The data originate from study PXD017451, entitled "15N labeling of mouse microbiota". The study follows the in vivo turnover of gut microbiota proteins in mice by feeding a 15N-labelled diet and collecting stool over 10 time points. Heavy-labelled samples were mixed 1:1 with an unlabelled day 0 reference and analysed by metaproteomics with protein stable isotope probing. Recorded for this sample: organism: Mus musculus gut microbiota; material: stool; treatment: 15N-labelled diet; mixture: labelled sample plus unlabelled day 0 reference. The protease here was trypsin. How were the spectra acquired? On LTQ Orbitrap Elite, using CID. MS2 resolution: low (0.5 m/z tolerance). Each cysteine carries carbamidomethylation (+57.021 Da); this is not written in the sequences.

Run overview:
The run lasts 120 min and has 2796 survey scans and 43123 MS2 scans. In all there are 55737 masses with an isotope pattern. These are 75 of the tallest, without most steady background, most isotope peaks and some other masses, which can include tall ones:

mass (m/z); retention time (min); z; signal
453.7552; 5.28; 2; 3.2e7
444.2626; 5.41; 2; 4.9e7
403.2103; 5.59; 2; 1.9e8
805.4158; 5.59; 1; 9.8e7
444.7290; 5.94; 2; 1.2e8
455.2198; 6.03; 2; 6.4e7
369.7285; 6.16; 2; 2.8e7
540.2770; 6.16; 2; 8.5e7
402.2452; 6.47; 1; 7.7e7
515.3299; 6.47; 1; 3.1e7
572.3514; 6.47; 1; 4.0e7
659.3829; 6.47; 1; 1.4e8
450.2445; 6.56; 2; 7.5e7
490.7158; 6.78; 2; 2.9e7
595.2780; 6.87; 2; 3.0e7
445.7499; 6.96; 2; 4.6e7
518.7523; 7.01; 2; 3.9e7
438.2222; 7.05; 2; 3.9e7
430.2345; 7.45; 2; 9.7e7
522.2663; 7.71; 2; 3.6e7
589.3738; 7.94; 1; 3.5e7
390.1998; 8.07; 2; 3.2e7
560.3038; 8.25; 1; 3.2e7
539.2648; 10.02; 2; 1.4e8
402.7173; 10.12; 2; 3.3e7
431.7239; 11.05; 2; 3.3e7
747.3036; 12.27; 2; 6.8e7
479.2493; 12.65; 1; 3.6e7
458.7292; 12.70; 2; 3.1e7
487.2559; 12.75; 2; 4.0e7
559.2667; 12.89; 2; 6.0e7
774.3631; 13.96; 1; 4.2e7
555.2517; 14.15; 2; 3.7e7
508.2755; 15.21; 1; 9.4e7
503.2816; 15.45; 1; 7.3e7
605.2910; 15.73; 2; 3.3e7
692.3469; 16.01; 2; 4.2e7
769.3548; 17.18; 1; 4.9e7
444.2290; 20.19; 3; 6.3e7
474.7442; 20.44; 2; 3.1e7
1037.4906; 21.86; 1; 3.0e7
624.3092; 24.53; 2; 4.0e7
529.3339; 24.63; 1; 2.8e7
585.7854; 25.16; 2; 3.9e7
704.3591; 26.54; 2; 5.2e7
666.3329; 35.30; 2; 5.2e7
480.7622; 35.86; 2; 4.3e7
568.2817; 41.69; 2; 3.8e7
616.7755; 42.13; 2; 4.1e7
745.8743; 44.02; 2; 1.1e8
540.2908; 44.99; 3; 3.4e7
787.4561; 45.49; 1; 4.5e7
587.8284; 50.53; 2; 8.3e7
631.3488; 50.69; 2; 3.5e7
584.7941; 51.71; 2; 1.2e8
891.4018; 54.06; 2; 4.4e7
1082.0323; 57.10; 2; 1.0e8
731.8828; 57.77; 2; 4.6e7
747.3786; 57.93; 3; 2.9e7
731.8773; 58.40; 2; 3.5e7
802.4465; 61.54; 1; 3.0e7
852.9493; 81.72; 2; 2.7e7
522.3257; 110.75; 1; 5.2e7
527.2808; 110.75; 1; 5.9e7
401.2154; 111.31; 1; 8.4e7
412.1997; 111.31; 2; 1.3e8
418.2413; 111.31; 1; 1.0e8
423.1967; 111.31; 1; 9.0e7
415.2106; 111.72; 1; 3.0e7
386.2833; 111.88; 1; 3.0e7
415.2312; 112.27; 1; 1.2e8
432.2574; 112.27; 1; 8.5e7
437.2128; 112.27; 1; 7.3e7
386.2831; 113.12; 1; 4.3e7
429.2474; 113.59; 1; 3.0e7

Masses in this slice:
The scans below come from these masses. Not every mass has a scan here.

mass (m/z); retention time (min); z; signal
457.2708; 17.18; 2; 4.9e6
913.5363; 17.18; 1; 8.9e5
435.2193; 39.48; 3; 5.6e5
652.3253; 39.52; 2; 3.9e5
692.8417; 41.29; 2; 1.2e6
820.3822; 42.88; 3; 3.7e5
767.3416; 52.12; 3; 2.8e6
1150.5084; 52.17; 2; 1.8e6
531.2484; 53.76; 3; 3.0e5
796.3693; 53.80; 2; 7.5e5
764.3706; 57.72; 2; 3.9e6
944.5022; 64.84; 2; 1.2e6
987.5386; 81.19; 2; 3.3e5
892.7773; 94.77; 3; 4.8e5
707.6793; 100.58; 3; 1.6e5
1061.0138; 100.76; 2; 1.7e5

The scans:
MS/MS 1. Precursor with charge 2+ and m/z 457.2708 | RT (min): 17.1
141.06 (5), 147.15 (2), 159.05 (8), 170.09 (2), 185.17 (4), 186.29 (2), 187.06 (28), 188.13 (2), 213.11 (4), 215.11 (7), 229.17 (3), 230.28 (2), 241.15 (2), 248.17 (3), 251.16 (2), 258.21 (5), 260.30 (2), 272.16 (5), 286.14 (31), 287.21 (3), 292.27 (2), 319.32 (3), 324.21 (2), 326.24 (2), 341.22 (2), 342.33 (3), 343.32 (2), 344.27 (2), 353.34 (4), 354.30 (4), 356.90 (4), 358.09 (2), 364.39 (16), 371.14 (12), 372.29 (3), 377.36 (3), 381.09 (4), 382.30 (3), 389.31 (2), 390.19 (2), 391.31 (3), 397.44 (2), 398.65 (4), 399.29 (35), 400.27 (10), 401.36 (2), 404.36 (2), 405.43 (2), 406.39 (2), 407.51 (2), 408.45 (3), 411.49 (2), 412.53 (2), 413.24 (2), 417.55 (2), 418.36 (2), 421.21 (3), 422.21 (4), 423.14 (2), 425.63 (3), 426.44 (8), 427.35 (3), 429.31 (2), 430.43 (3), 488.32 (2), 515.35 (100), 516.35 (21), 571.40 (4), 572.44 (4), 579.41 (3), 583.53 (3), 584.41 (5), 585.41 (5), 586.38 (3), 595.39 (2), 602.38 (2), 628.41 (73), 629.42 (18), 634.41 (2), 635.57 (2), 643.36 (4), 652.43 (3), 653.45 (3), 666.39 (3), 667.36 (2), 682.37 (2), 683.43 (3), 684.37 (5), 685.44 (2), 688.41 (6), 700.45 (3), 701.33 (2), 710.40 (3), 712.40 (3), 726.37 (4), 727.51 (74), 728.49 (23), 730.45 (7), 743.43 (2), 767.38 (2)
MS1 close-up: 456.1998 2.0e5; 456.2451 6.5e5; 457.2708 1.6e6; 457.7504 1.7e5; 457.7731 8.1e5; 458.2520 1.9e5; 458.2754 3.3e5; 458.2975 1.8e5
What it could be:
  GEVLPVATK (prob. 99%)
Peaks accounted for: 248.17 is y2, 418.36 is y4, 515.35 is y5, 628.41 is y6, 727.51 is y7, 364.39 is y7^2, 187.06 is b2, 286.14 is b3, 399.29 is b4, 595.39 is b6, 666.39 is b7, 767.38 is b8, 159.05 is a2, 516.35 is y5+i, 629.42 is y6+i, 728.49 is y7+i

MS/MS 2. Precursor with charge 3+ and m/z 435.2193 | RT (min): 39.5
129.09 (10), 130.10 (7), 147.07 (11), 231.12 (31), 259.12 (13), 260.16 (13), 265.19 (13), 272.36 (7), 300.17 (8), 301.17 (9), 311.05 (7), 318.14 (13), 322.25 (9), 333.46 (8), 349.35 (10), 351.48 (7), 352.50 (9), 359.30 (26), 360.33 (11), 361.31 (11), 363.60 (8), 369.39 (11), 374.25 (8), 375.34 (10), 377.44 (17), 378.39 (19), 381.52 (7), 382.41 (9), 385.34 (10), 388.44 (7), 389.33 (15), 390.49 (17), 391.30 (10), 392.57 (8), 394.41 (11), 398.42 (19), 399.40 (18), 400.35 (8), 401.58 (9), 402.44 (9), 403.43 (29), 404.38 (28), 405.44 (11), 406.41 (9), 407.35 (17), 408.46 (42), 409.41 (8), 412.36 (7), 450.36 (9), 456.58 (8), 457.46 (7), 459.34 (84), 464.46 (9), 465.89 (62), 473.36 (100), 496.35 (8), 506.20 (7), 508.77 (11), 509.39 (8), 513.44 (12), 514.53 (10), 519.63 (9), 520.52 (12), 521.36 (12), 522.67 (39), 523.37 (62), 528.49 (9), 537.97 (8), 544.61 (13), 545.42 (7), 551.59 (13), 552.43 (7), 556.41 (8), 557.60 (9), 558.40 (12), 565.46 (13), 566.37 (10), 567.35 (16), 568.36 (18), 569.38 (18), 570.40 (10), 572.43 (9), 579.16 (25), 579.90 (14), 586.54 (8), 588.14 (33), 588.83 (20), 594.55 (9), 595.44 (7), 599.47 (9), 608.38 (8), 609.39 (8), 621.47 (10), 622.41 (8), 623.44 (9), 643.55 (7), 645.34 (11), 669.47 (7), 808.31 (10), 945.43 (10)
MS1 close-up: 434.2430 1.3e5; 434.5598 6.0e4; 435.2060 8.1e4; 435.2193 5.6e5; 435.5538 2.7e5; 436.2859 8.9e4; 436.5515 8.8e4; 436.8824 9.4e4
What it could be:
  [-17.0265]-QFDDRYHVLK (prob. 99%)
Peaks accounted for: 147.07 is y1, 359.30 is y3, 496.35 is y4, 408.46 is y6^2, 465.89 is y7^2, 311.05 is y7^3, 523.37 is y8^2, 259.12 is b2, 374.25 is b3, 645.34 is b5, 808.31 is b6, 945.43 is b7, 473.36 is b7^2, 522.67 is b8^2, 129.09 is y1-H2O, 231.12 is a2

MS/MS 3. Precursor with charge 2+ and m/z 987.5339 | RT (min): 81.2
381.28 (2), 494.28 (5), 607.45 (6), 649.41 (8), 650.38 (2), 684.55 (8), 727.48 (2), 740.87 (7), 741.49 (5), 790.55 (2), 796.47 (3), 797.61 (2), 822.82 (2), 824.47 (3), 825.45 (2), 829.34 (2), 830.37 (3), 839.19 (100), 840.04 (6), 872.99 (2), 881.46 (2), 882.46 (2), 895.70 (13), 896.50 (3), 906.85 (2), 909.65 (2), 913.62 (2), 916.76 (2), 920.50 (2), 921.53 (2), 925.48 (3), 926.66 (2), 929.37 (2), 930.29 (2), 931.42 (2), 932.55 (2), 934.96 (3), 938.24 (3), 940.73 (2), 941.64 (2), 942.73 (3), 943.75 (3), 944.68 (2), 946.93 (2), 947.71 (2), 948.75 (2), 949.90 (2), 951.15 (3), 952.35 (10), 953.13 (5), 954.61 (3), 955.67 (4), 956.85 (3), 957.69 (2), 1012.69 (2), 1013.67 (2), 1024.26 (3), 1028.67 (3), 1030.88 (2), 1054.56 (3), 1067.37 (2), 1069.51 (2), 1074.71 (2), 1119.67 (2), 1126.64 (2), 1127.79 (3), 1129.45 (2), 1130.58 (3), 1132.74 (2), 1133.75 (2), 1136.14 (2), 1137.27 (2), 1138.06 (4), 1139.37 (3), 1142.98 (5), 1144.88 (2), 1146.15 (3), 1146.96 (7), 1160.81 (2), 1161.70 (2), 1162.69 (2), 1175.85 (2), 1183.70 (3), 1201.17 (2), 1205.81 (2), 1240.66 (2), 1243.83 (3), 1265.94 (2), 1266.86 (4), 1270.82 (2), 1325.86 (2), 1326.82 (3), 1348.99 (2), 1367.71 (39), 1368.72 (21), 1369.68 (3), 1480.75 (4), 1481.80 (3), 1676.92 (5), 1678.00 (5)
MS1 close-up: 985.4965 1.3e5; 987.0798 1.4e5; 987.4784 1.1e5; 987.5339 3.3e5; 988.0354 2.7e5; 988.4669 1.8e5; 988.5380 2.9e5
What it could be:
  ALIPVLPSEEEFPYTIR (prob. 99%)
Peaks accounted for: 649.41 is y5, 796.47 is y6, 925.48 is y7, 1054.56 is y8, 1183.70 is y9, 1367.71 is y11, 1480.75 is y12, 740.87 is y12^2, 1676.92 is y14, 839.19 is y14^2, 895.70 is y15^2, 952.35 is y16^2, 494.28 is b5, 607.45 is b6, 650.38 is y5+i, 797.61 is y6+i, 926.66 is y7+i, 1368.72 is y11+i, 1481.80 is y12+i, 1678.00 is y14+i

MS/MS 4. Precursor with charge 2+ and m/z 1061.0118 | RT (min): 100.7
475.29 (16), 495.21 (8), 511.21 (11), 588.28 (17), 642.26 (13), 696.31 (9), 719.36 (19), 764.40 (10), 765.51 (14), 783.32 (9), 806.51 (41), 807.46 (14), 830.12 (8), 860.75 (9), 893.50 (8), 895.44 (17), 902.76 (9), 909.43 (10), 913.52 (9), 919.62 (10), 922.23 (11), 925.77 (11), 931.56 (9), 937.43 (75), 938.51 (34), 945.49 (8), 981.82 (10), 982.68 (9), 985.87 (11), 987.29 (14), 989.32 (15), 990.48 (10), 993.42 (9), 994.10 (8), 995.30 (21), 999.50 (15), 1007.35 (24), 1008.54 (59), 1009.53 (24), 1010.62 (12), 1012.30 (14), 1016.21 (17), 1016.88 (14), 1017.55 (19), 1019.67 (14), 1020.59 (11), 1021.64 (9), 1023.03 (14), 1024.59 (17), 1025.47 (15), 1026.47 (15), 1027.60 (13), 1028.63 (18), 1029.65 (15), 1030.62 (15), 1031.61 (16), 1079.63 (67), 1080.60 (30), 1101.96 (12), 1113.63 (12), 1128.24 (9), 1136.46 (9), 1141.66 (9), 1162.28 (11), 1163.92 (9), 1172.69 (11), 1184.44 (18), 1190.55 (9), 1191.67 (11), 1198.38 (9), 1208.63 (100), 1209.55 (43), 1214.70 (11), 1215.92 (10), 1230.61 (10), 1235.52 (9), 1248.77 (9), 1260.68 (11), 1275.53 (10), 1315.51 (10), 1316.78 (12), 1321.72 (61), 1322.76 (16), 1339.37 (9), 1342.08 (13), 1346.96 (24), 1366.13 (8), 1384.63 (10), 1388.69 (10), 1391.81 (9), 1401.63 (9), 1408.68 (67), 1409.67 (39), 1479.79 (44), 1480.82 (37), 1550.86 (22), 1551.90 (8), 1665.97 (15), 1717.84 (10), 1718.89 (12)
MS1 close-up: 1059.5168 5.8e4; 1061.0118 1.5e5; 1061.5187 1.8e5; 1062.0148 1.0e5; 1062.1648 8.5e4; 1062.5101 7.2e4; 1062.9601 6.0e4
What it could be:
  MPDLNAASLEAAMSMIAGTAR (prob. 70%)
  MPDLNAASIEAAMSMIAGTAR (prob. 30%)
Leucine and isoleucine cannot be told apart here.
Peaks accounted for, taking the likeliest candidate: 475.29 is y5, 588.28 is y6, 719.36 is y7, 806.51 is y8, 937.43 is y9, 1008.54 is y10, 1079.63 is y11, 1208.63 is y12, 1321.72 is y13, 1408.68 is y14, 1479.79 is y15, 1550.86 is y16, 642.26 is b6, 913.52 is b9, 1113.63 is b11, 1717.84 is b17, 696.31 is b7-NH3, 783.32 is b8-NH3, 895.44 is b9-H2O, 1024.59 is b10-H2O, 1384.63 is b14-H2O, 807.46 is y8+i, 938.51 is y9+i, 1009.53 is y10+i, 1080.60 is y11+i, 1209.55 is y12+i, 1322.76 is y13+i, 1409.67 is y14+i, 1480.82 is y15+i, 1551.90 is y16+i, 1718.89 is b17+i

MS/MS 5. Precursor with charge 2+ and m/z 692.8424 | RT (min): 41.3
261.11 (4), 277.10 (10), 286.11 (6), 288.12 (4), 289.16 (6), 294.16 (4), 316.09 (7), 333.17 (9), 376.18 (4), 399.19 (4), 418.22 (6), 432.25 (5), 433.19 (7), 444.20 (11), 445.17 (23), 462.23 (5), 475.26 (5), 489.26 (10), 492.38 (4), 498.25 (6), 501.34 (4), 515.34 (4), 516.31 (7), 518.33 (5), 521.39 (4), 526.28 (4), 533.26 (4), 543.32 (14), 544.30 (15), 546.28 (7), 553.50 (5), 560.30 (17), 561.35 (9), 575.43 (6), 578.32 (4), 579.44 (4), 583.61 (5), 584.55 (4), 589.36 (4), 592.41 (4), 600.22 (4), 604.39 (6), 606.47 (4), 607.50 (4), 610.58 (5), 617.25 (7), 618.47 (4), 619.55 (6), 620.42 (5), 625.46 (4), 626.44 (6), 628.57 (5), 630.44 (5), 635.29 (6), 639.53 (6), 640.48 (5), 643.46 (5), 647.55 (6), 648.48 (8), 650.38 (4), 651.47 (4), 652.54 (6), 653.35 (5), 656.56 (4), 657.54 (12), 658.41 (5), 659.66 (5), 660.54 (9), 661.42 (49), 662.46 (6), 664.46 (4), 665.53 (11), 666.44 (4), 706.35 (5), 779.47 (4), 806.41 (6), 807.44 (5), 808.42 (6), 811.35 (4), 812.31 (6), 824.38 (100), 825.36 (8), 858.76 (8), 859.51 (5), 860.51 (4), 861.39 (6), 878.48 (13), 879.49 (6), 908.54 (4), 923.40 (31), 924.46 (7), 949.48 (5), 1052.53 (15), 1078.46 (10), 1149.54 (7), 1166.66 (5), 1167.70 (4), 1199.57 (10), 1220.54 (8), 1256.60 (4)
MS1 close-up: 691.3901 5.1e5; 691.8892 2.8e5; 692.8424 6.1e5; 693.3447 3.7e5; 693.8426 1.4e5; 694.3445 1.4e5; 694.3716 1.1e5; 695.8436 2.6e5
What it could be:
  QGFEVYTAAEAAK (prob. 99%)
Peaks accounted for: 289.16 is y3, 418.22 is y4, 489.26 is y5, 560.30 is y6, 661.42 is y7, 824.38 is y8, 923.40 is y9, 1052.53 is y10, 1199.57 is y11, 1256.60 is y12, 333.17 is b3, 462.23 is b4, 806.41 is y8-H2O, 316.09 is b3-NH3, 444.20 is b4-H2O, 445.17 is b4-NH3, 544.30 is b5-NH3, 706.35 is b6-H2O, 808.42 is b7-NH3, 878.48 is b8-H2O, 949.48 is b9-H2O, 1078.46 is b10-H2O, 1149.54 is b11-H2O, 1220.54 is b12-H2O, 533.26 is a5, 543.32 is b5-H2O or y6-NH3, 662.46 is y7+i, 879.49 is b8-H2O+i, 924.46 is y9+i

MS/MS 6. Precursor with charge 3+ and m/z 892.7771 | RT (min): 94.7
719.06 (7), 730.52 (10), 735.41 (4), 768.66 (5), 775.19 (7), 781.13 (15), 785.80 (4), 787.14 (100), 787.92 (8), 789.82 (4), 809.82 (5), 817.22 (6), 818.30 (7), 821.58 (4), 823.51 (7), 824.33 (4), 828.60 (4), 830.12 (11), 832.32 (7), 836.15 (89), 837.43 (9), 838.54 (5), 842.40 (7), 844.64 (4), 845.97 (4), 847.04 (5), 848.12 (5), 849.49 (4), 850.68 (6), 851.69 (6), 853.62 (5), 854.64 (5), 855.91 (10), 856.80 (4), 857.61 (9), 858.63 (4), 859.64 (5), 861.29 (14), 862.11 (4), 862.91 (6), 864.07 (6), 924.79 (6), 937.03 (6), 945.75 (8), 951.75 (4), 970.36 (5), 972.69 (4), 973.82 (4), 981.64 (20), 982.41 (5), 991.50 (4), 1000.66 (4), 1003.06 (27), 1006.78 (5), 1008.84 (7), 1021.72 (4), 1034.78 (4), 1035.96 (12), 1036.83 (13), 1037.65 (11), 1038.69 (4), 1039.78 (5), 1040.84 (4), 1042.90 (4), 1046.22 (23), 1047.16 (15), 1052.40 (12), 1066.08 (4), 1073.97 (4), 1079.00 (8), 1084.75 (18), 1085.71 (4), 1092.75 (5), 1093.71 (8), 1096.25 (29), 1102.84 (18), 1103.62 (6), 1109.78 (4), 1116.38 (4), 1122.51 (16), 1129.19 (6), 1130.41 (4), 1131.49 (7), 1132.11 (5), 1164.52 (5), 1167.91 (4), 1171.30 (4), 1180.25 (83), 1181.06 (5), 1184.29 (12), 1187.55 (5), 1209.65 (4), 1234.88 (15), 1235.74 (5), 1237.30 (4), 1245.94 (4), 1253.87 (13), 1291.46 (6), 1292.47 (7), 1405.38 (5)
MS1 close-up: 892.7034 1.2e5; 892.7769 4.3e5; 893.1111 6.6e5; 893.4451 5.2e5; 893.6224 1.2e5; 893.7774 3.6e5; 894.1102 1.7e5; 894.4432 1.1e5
What it could be:
  GLFPASVDLTTDLHSMGQFIQDGAR (prob. 99%)
Peaks accounted for: 991.50 is y9, 1122.51 is y10, 1209.65 is y11, 730.52 is y13^2, 945.75 is y17^2, 1003.06 is y18^2, 1052.40 is y19^2, 1096.25 is y20^2, 1180.25 is y22^2, 1253.87 is y23^2, 836.15 is y23^3, 787.14 is y22^3 or b8

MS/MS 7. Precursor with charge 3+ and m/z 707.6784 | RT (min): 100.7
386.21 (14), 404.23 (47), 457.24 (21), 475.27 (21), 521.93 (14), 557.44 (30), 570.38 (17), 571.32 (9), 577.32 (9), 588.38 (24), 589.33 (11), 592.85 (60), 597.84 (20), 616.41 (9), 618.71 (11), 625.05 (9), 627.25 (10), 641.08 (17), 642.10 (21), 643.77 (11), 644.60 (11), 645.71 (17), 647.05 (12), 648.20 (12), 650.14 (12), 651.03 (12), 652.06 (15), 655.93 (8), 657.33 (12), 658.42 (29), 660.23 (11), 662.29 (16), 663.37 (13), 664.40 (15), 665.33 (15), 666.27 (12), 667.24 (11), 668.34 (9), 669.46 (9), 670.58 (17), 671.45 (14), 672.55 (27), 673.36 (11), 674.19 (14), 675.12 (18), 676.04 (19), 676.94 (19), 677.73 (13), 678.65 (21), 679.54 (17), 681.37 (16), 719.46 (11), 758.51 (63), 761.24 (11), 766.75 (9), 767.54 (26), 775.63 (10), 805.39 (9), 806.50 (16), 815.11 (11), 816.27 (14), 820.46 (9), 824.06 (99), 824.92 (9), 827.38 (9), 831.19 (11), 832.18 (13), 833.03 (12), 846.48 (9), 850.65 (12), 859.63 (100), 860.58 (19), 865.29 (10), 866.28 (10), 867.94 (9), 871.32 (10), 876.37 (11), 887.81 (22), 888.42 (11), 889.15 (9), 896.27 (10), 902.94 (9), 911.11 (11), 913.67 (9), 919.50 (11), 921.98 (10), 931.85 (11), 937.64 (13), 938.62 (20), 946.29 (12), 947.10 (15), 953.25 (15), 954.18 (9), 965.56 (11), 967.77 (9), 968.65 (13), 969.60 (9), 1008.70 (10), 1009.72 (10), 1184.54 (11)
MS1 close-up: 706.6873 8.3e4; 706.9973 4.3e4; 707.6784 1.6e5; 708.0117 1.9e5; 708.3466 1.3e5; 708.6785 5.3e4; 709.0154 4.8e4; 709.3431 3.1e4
What it could be:
  MPDLNAASLEAAMSMIAGTAR (prob. 70%)
  MPDLNAASIEAAMSMIAGTAR (prob. 30%)
Leucine and isoleucine cannot be told apart here.
Peaks accounted for, taking the likeliest candidate: 404.23 is y4, 475.27 is y5, 588.38 is y6, 719.46 is y7, 806.50 is y8, 947.10 is y19^2, 521.93 is b10^2, 557.44 is b11^2, 1184.54 is b12, 592.85 is b12^2, 658.42 is b13^2, 824.06 is b16^2, 859.63 is b17^2, 386.21 is y4-H2O, 570.38 is y6-H2O, 919.50 is y9-H2O, 758.51 is b15-H2O^2, 589.33 is y6+i

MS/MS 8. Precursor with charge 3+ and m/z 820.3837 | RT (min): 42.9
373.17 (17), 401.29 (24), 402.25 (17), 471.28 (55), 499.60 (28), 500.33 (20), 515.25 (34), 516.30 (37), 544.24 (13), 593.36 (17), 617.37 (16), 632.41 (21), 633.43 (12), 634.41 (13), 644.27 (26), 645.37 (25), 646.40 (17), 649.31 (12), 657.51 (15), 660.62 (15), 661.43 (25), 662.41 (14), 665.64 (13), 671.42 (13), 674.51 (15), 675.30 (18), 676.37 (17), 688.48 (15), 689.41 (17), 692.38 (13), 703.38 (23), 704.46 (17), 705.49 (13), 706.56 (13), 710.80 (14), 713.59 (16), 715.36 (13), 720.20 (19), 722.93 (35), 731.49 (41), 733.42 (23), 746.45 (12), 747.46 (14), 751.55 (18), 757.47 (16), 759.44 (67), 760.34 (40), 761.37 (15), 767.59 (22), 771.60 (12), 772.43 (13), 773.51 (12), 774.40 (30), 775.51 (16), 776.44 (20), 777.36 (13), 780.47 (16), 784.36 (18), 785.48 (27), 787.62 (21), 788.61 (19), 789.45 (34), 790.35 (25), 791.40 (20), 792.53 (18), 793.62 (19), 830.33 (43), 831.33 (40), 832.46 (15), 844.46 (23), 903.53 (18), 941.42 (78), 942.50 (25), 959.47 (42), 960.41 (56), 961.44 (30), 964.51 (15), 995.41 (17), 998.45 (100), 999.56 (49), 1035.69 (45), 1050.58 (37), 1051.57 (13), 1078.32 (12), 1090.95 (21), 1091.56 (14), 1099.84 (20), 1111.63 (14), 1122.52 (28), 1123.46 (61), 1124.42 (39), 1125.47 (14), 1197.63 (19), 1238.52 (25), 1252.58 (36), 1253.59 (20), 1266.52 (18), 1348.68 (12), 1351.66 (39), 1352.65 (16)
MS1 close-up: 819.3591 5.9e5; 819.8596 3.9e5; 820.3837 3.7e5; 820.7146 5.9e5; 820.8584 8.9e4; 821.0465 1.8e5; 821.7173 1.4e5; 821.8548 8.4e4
What it could be:
  NFQN[+0.9840]GKDQNDWIGPPNNN[+0.9840]GVTK (prob. 20%)
  NFQNGKDQN[+0.9840]DWIGPPNNN[+0.9840]GVTK (prob. 20%)
  NFQN[+0.9840]GKDQNDWIGPPN[+0.9840]NNGVTK (prob. 10%)
  NFQNGKDQ[+0.9840]NDWIGPPNNN[+0.9840]GVTK (prob. 10%)
  something else (prob. 40%)
Positional isomers that this scan does not fully resolve.
Peaks accounted for, taking the likeliest candidate: 747.46 is y7, 844.46 is y8, 941.42 is y9, 471.28 is y9^2, 998.45 is y10, 1111.63 is y11, 649.31 is y12^2, 1035.69 is y19^2, 1099.84 is y20^2, 1348.68 is b11, 731.49 is b12^2, 373.17 is b3-NH3, 544.24 is b5-H2O, 942.50 is y9+i, 999.56 is y10+i

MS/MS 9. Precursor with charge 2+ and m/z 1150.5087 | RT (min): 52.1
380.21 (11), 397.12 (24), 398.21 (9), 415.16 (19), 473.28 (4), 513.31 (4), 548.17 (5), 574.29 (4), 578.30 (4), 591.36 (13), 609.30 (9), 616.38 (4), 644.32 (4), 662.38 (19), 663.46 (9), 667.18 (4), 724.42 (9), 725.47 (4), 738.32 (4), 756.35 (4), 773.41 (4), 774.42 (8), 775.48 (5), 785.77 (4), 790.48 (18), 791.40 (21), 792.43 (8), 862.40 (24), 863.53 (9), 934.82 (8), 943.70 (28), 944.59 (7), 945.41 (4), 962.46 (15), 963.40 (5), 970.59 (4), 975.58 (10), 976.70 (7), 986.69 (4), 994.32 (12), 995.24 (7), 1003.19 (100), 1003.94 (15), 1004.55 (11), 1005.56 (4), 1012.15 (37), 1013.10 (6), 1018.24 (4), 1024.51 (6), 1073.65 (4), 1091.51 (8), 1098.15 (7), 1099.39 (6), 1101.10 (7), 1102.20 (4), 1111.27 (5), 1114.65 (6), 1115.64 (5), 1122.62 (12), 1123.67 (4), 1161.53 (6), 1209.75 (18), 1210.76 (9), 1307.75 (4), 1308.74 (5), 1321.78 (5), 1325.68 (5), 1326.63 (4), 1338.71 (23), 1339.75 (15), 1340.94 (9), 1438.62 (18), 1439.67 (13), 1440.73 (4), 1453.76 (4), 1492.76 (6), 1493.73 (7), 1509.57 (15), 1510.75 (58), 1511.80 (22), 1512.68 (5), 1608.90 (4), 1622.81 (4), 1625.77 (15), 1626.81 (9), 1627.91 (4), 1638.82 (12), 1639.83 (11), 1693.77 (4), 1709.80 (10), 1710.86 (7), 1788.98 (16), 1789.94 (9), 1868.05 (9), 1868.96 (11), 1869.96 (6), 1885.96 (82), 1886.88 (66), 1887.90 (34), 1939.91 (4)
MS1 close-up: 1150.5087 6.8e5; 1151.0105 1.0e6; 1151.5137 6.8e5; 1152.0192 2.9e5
What it could be:
  NYHPYDGDESFLAEATQNTK (prob. 99%)
Peaks accounted for: 591.36 is y5, 662.38 is y6, 791.40 is y7, 862.40 is y8, 975.58 is y9, 1122.62 is y10, 1209.75 is y11, 1338.71 is y12, 1453.76 is y13, 1510.75 is y14, 1625.77 is y15, 1788.98 is y16, 1885.96 is y17, 943.70 is y17^2, 1012.15 is y18^2, 415.16 is b3, 790.48 is b6, 962.46 is b8, 1091.51 is b9, 1325.68 is b11, 1438.62 is b12, 1509.57 is b13, 1638.82 is b14, 1709.80 is b15, 473.28 is y4-NH3, 574.29 is y5-NH3, 644.32 is y6-H2O, 774.42 is y7-NH3, 1321.78 is y12-NH3, 1493.73 is y14-NH3, 1868.96 is y17-NH3, 1003.19 is y18-H2O^2, 397.12 is b3-H2O, 1161.53 is b10-NH3, 663.46 is y6+i, 775.48 is y7-NH3+i, 792.43 is y7+i, 863.53 is y8+i, 963.40 is b8+i, 976.70 is y9+i, 1123.67 is y10+i, 1210.76 is y11+i, 1326.63 is b11+i, 1339.75 is y12+i, 1439.67 is b12+i, 1511.80 is y14+i, 1626.81 is y15+i, 1639.83 is b14+i, 1710.86 is b15+i, 1789.94 is y16+i, 1869.96 is y17-NH3+i, 1886.88 is y17+i

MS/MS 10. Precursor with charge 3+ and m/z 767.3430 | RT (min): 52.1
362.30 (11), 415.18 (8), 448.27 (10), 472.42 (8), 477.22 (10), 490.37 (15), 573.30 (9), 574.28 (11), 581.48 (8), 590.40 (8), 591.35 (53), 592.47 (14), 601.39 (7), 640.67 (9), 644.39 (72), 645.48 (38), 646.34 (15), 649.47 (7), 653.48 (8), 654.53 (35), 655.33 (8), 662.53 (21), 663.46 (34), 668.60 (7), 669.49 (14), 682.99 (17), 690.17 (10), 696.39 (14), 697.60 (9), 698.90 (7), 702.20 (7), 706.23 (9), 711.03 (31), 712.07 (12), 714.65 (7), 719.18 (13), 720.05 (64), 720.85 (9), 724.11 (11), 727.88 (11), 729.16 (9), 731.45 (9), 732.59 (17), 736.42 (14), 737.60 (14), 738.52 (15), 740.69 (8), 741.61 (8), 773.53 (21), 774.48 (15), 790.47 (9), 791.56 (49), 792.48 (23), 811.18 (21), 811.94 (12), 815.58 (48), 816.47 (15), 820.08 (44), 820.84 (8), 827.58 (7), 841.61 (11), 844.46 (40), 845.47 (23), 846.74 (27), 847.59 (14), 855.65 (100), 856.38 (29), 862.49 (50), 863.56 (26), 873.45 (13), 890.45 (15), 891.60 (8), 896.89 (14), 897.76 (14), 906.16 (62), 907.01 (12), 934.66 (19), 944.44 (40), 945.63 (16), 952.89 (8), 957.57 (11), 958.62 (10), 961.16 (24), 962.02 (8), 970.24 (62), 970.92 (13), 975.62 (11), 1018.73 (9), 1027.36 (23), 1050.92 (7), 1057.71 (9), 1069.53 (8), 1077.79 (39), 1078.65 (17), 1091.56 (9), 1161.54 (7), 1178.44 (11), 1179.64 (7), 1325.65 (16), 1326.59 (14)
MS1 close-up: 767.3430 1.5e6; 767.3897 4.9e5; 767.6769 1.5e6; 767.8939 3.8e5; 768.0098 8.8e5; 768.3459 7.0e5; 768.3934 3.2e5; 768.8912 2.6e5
Same neutral mass as scan 9, in a different charge state and at about the same time. The peaks in common include scan 9's b6, b9, b11, y5, y6, y7, y8 and y9.
What it could be:
  NYHPYDGDESFLAEATQNTK (prob. 99%)
Peaks accounted for: 362.30 is y3, 490.37 is y4, 591.35 is y5, 662.53 is y6, 791.56 is y7, 862.49 is y8, 975.62 is y9, 415.18 is b3, 790.47 is b6, 1091.56 is b9, 1178.44 is b10, 1325.65 is b11, 663.46 is b11^2, 720.05 is b12^2, 820.08 is b14^2, 855.65 is b15^2, 906.16 is b16^2, 970.24 is b17^2, 1077.79 is b19^2, 472.42 is y4-H2O, 957.57 is y9-H2O, 944.44 is b8-H2O, 1161.54 is b10-NH3, 654.53 is b11-H2O^2, 711.03 is b12-H2O^2, 592.47 is y5+i, 792.48 is y7+i, 863.56 is y8+i, 945.63 is b8-H2O+i, 1326.59 is b11+i

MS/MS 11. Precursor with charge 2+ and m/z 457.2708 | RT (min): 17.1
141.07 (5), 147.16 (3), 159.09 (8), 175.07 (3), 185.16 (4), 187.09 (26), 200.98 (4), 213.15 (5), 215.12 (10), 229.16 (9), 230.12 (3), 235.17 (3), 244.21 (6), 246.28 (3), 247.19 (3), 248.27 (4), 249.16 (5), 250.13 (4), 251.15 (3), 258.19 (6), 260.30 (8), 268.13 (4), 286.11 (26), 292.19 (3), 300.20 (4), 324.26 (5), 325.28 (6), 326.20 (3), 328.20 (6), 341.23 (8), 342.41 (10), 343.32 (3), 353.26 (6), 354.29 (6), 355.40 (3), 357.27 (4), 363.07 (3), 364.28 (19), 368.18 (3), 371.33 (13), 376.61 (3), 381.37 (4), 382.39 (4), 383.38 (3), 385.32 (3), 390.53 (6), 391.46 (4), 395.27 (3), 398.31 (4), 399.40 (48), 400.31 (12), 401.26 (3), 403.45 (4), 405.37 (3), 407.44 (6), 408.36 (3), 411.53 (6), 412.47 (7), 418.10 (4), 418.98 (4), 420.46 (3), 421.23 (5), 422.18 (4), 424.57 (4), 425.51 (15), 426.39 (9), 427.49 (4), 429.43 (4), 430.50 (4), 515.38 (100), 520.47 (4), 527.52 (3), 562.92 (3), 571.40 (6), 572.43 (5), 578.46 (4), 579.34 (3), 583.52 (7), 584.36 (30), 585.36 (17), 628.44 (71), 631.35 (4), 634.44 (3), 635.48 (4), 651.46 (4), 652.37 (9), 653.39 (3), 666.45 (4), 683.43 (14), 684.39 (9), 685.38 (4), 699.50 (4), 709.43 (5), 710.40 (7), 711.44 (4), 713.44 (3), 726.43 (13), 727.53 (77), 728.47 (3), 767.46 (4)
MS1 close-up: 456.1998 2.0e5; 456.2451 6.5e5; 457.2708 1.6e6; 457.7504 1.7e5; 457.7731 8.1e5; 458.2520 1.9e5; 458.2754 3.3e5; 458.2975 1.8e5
The same precursor as scan 1 and at about the same time. The peaks in common include that scan's b4, b7, b8, y2, y5, y6, y7 and y7^2.
What it could be:
  GEVLPVATK (prob. 99%)
Peaks accounted for: 147.16 is y1, 248.27 is y2, 515.38 is y5, 628.44 is y6, 727.53 is y7, 364.28 is y7^2, 187.09 is b2, 286.11 is b3, 399.40 is b4, 666.45 is b7, 767.46 is b8, 268.13 is b3-H2O, 159.09 is a2, 728.47 is y7+i

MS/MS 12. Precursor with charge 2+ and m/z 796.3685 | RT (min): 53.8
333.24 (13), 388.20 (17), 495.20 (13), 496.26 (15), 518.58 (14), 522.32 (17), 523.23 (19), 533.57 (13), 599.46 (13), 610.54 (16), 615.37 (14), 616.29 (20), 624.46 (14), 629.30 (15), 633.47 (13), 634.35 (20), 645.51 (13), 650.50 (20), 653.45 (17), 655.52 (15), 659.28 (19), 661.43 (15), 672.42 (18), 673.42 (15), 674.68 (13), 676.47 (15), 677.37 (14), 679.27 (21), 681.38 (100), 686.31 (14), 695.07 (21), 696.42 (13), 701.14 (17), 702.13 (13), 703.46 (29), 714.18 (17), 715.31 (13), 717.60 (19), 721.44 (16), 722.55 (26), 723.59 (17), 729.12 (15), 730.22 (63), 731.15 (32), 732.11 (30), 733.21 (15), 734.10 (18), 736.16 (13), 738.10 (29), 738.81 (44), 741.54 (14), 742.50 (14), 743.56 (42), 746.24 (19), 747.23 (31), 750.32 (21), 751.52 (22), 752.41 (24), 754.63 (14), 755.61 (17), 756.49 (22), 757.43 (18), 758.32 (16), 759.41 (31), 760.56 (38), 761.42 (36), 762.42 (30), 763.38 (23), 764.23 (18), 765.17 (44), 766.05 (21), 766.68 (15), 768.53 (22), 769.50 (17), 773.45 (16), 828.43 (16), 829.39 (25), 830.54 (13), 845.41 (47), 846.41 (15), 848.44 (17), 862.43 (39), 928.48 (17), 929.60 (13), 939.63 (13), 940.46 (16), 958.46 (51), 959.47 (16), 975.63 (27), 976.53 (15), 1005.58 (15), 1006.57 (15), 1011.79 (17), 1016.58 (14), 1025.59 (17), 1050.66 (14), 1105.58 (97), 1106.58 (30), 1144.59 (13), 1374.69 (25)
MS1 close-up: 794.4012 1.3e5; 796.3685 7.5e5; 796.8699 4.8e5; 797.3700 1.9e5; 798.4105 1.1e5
What it could be:
  DDAGKFLDAYYDAK (prob. 99%)
Peaks accounted for: 333.24 is y3, 496.26 is y4, 659.28 is y5, 730.22 is y6, 845.41 is y7, 958.46 is y8, 1105.58 is y9, 681.38 is y12^2, 738.81 is y13^2, 634.35 is b6, 862.43 is b8, 1374.69 is b12, 940.46 is y8-H2O, 616.29 is b6-H2O, 731.15 is y6+i, 846.41 is y7+i, 959.47 is y8+i, 1106.58 is y9+i

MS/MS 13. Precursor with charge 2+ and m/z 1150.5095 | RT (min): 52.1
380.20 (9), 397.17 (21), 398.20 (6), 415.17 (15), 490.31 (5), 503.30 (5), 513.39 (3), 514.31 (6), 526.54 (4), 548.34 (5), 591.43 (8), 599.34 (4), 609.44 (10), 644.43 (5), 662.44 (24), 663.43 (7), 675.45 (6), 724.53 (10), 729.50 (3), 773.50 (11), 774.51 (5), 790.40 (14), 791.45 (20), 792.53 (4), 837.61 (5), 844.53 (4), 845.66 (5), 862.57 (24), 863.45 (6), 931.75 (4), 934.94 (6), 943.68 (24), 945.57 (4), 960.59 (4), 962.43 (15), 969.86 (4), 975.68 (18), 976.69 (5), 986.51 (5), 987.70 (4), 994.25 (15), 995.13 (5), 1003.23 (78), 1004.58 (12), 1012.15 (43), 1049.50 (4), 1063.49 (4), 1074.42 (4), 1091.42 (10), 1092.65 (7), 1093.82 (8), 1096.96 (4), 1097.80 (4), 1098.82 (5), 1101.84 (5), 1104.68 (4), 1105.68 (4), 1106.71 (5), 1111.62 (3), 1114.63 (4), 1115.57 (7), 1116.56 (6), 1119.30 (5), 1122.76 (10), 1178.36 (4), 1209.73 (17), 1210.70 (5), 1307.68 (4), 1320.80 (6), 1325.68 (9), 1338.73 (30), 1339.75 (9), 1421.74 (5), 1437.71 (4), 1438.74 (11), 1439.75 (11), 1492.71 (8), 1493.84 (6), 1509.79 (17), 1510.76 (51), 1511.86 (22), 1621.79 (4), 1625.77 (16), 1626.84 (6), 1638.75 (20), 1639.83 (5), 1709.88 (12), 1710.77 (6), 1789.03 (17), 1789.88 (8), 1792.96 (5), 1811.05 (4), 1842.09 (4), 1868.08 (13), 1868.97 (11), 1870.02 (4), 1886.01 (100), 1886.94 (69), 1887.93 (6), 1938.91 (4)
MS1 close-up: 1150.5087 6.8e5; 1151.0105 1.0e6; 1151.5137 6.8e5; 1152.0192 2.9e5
Same precursor as scan 9 and at about the same time. The peaks in common include scan 9's y11, y12, y14, y15, y16, y17, y17^2 and y18^2.
What it could be:
  NYHPYDGDESFLAEATQNTK (prob. 99%)
Peaks accounted for: 490.31 is y4, 591.43 is y5, 662.44 is y6, 791.45 is y7, 862.57 is y8, 975.68 is y9, 1122.76 is y10, 1209.73 is y11, 1338.73 is y12, 1510.76 is y14, 1625.77 is y15, 1789.03 is y16, 1886.01 is y17, 943.68 is y17^2, 1012.15 is y18^2, 415.17 is b3, 675.45 is b5, 790.40 is b6, 962.43 is b8, 1091.42 is b9, 1325.68 is b11, 1438.74 is b12, 1509.79 is b13, 1638.75 is b14, 1709.88 is b15, 1938.91 is b17, 644.43 is y6-H2O, 844.53 is y8-H2O, 1104.68 is y10-H2O, 1320.80 is y12-H2O, 1003.23 is y18-H2O^2, 397.17 is b3-H2O, 1074.42 is b9-NH3, 1307.68 is b11-H2O, 1421.74 is b12-NH3, 1492.71 is b13-NH3, 1621.79 is b14-NH3, 1792.96 is b16-H2O, 1063.49 is a9, 773.50 is y7-H2O or b6-NH3, 663.43 is y6+i, 792.53 is y7+i, 863.45 is y8+i, 976.69 is y9+i, 1210.70 is y11+i, 1339.75 is y12+i, 1439.75 is b12+i, 1511.86 is y14+i, 1626.84 is y15+i, 1639.83 is b14+i, 1710.77 is b15+i, 1789.88 is y16+i, 1886.94 is y17+i

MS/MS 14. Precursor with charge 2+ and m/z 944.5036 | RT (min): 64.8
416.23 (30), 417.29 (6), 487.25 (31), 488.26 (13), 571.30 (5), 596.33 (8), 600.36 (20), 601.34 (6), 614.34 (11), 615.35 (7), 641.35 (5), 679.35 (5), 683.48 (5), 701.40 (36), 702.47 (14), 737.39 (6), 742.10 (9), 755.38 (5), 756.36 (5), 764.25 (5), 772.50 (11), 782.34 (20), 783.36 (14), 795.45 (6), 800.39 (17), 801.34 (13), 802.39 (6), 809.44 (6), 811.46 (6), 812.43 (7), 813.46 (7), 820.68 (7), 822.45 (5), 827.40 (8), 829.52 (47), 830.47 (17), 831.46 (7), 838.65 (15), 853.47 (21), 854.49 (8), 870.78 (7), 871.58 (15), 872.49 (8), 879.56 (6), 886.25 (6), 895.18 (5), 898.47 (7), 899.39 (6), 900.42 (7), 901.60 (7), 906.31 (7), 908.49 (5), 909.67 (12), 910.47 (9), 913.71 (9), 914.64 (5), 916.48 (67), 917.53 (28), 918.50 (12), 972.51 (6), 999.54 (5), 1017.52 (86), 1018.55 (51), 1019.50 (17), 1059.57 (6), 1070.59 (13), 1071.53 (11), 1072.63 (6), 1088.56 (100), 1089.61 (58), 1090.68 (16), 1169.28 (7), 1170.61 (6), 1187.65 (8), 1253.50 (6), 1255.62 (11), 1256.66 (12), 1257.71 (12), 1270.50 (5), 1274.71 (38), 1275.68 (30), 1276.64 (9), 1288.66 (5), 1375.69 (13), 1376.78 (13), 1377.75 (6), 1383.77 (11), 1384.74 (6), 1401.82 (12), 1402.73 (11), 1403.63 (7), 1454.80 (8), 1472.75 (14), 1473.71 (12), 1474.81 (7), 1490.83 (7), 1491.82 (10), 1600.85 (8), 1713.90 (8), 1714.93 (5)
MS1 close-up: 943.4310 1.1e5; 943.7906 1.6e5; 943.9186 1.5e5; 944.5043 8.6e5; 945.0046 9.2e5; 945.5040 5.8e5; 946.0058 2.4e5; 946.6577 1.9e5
What it could be:
  VLGGADTWATSQTLAGALR (prob. 99%)
Peaks accounted for: 416.23 is y4, 487.25 is y5, 600.36 is y6, 701.40 is y7, 829.52 is y8, 916.48 is y9, 1017.52 is y10, 1088.56 is y11, 1274.71 is y12, 1375.69 is y13, 1490.83 is y14, 838.65 is y17^2, 614.34 is b7, 800.39 is b8, 972.51 is b10, 1059.57 is b11, 1187.65 is b12, 1288.66 is b13, 1401.82 is b14, 1472.75 is b15, 1713.90 is b18, 683.48 is y7-H2O, 811.46 is y8-H2O, 812.43 is y8-NH3, 898.47 is y9-H2O, 999.54 is y10-H2O, 1070.59 is y11-H2O, 1256.66 is y12-H2O, 596.33 is b7-H2O, 782.34 is b8-H2O, 853.47 is b9-H2O, 1170.61 is b12-NH3, 1270.50 is b13-H2O, 772.50 is y15-H2O^2 or a8, 417.29 is y4+i, 488.26 is y5+i, 601.34 is y6+i, 702.47 is y7+i, 830.47 is y8+i, 854.49 is b9-H2O+i, 917.53 is y9+i, 1018.55 is y10+i, 1089.61 is y11+i, 1257.71 is y12-H2O+i, 1275.68 is y12+i, 1376.78 is y13+i, 1402.73 is b14+i, 1714.93 is b18+i

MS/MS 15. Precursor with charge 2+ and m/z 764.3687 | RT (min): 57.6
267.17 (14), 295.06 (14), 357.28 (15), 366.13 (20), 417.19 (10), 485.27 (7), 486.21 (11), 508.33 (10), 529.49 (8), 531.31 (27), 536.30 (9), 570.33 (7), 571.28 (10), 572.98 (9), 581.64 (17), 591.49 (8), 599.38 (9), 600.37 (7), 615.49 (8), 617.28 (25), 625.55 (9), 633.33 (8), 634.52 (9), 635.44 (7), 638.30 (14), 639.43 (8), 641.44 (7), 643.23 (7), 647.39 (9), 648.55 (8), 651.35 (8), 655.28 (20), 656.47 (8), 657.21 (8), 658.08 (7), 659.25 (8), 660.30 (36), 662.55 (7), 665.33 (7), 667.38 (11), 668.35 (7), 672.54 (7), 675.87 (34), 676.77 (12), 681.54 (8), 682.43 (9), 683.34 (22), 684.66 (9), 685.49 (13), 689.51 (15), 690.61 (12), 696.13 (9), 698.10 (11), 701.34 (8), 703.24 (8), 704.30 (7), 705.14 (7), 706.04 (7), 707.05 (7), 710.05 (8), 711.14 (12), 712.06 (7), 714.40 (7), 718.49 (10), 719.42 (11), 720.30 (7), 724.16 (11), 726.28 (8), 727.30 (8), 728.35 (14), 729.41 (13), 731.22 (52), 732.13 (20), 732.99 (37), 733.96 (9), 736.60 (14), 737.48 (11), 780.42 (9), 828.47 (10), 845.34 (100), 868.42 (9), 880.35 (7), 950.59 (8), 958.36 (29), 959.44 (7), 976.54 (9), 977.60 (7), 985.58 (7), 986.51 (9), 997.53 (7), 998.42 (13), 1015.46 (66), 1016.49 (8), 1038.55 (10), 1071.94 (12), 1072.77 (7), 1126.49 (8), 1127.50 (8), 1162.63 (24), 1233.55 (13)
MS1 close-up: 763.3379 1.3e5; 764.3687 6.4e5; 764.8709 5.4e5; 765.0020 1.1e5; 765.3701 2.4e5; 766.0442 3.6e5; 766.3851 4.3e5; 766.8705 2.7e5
What it could be:
  FFAFGINAENNQR (prob. 99%)
Peaks accounted for: 417.19 is y3, 531.31 is y4, 660.30 is y5, 731.22 is y6, 845.34 is y7, 958.36 is y8, 1015.46 is y9, 508.33 is y9^2, 1162.63 is y10, 1233.55 is y11, 617.28 is y11^2, 295.06 is b2, 366.13 is b3, 570.33 is b5, 683.34 is b6, 868.42 is b8, 643.23 is y5-NH3, 998.42 is y9-NH3, 665.33 is b6-H2O, 780.42 is b7-NH3, 267.17 is a2, 485.27 is a4, 732.13 is y6+i, 959.44 is y8+i, 1016.49 is y9+i

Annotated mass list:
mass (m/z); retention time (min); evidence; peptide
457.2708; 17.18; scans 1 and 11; GEVLPVATK
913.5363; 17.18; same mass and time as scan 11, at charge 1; GEVLPVATK
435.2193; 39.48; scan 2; [-17.0265]-QFDDRYHVLK
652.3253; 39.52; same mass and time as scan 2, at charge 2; [-17.0265]-QFDDRYHVLK
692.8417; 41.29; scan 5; QGFEVYTAAEAAK
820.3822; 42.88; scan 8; NFQN[+0.9840]GKDQNDWIGPPNNN[+0.9840]GVTK (only a guess)
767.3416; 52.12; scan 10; NYHPYDGDESFLAEATQNTK
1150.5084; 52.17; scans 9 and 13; NYHPYDGDESFLAEATQNTK
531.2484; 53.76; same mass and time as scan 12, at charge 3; DDAGKFLDAYYDAK
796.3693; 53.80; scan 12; DDAGKFLDAYYDAK
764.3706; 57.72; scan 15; FFAFGINAENNQR
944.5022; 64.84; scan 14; VLGGADTWATSQTLAGALR
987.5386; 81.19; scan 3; ALIPVLPSEEEFPYTIR
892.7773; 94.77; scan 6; GLFPASVDLTTDLHSMGQFIQDGAR
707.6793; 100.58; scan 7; MPDLNAASLEAAMSMIAGTAR (I or L uncertain)
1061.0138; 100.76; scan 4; MPDLNAASLEAAMSMIAGTAR (I or L uncertain)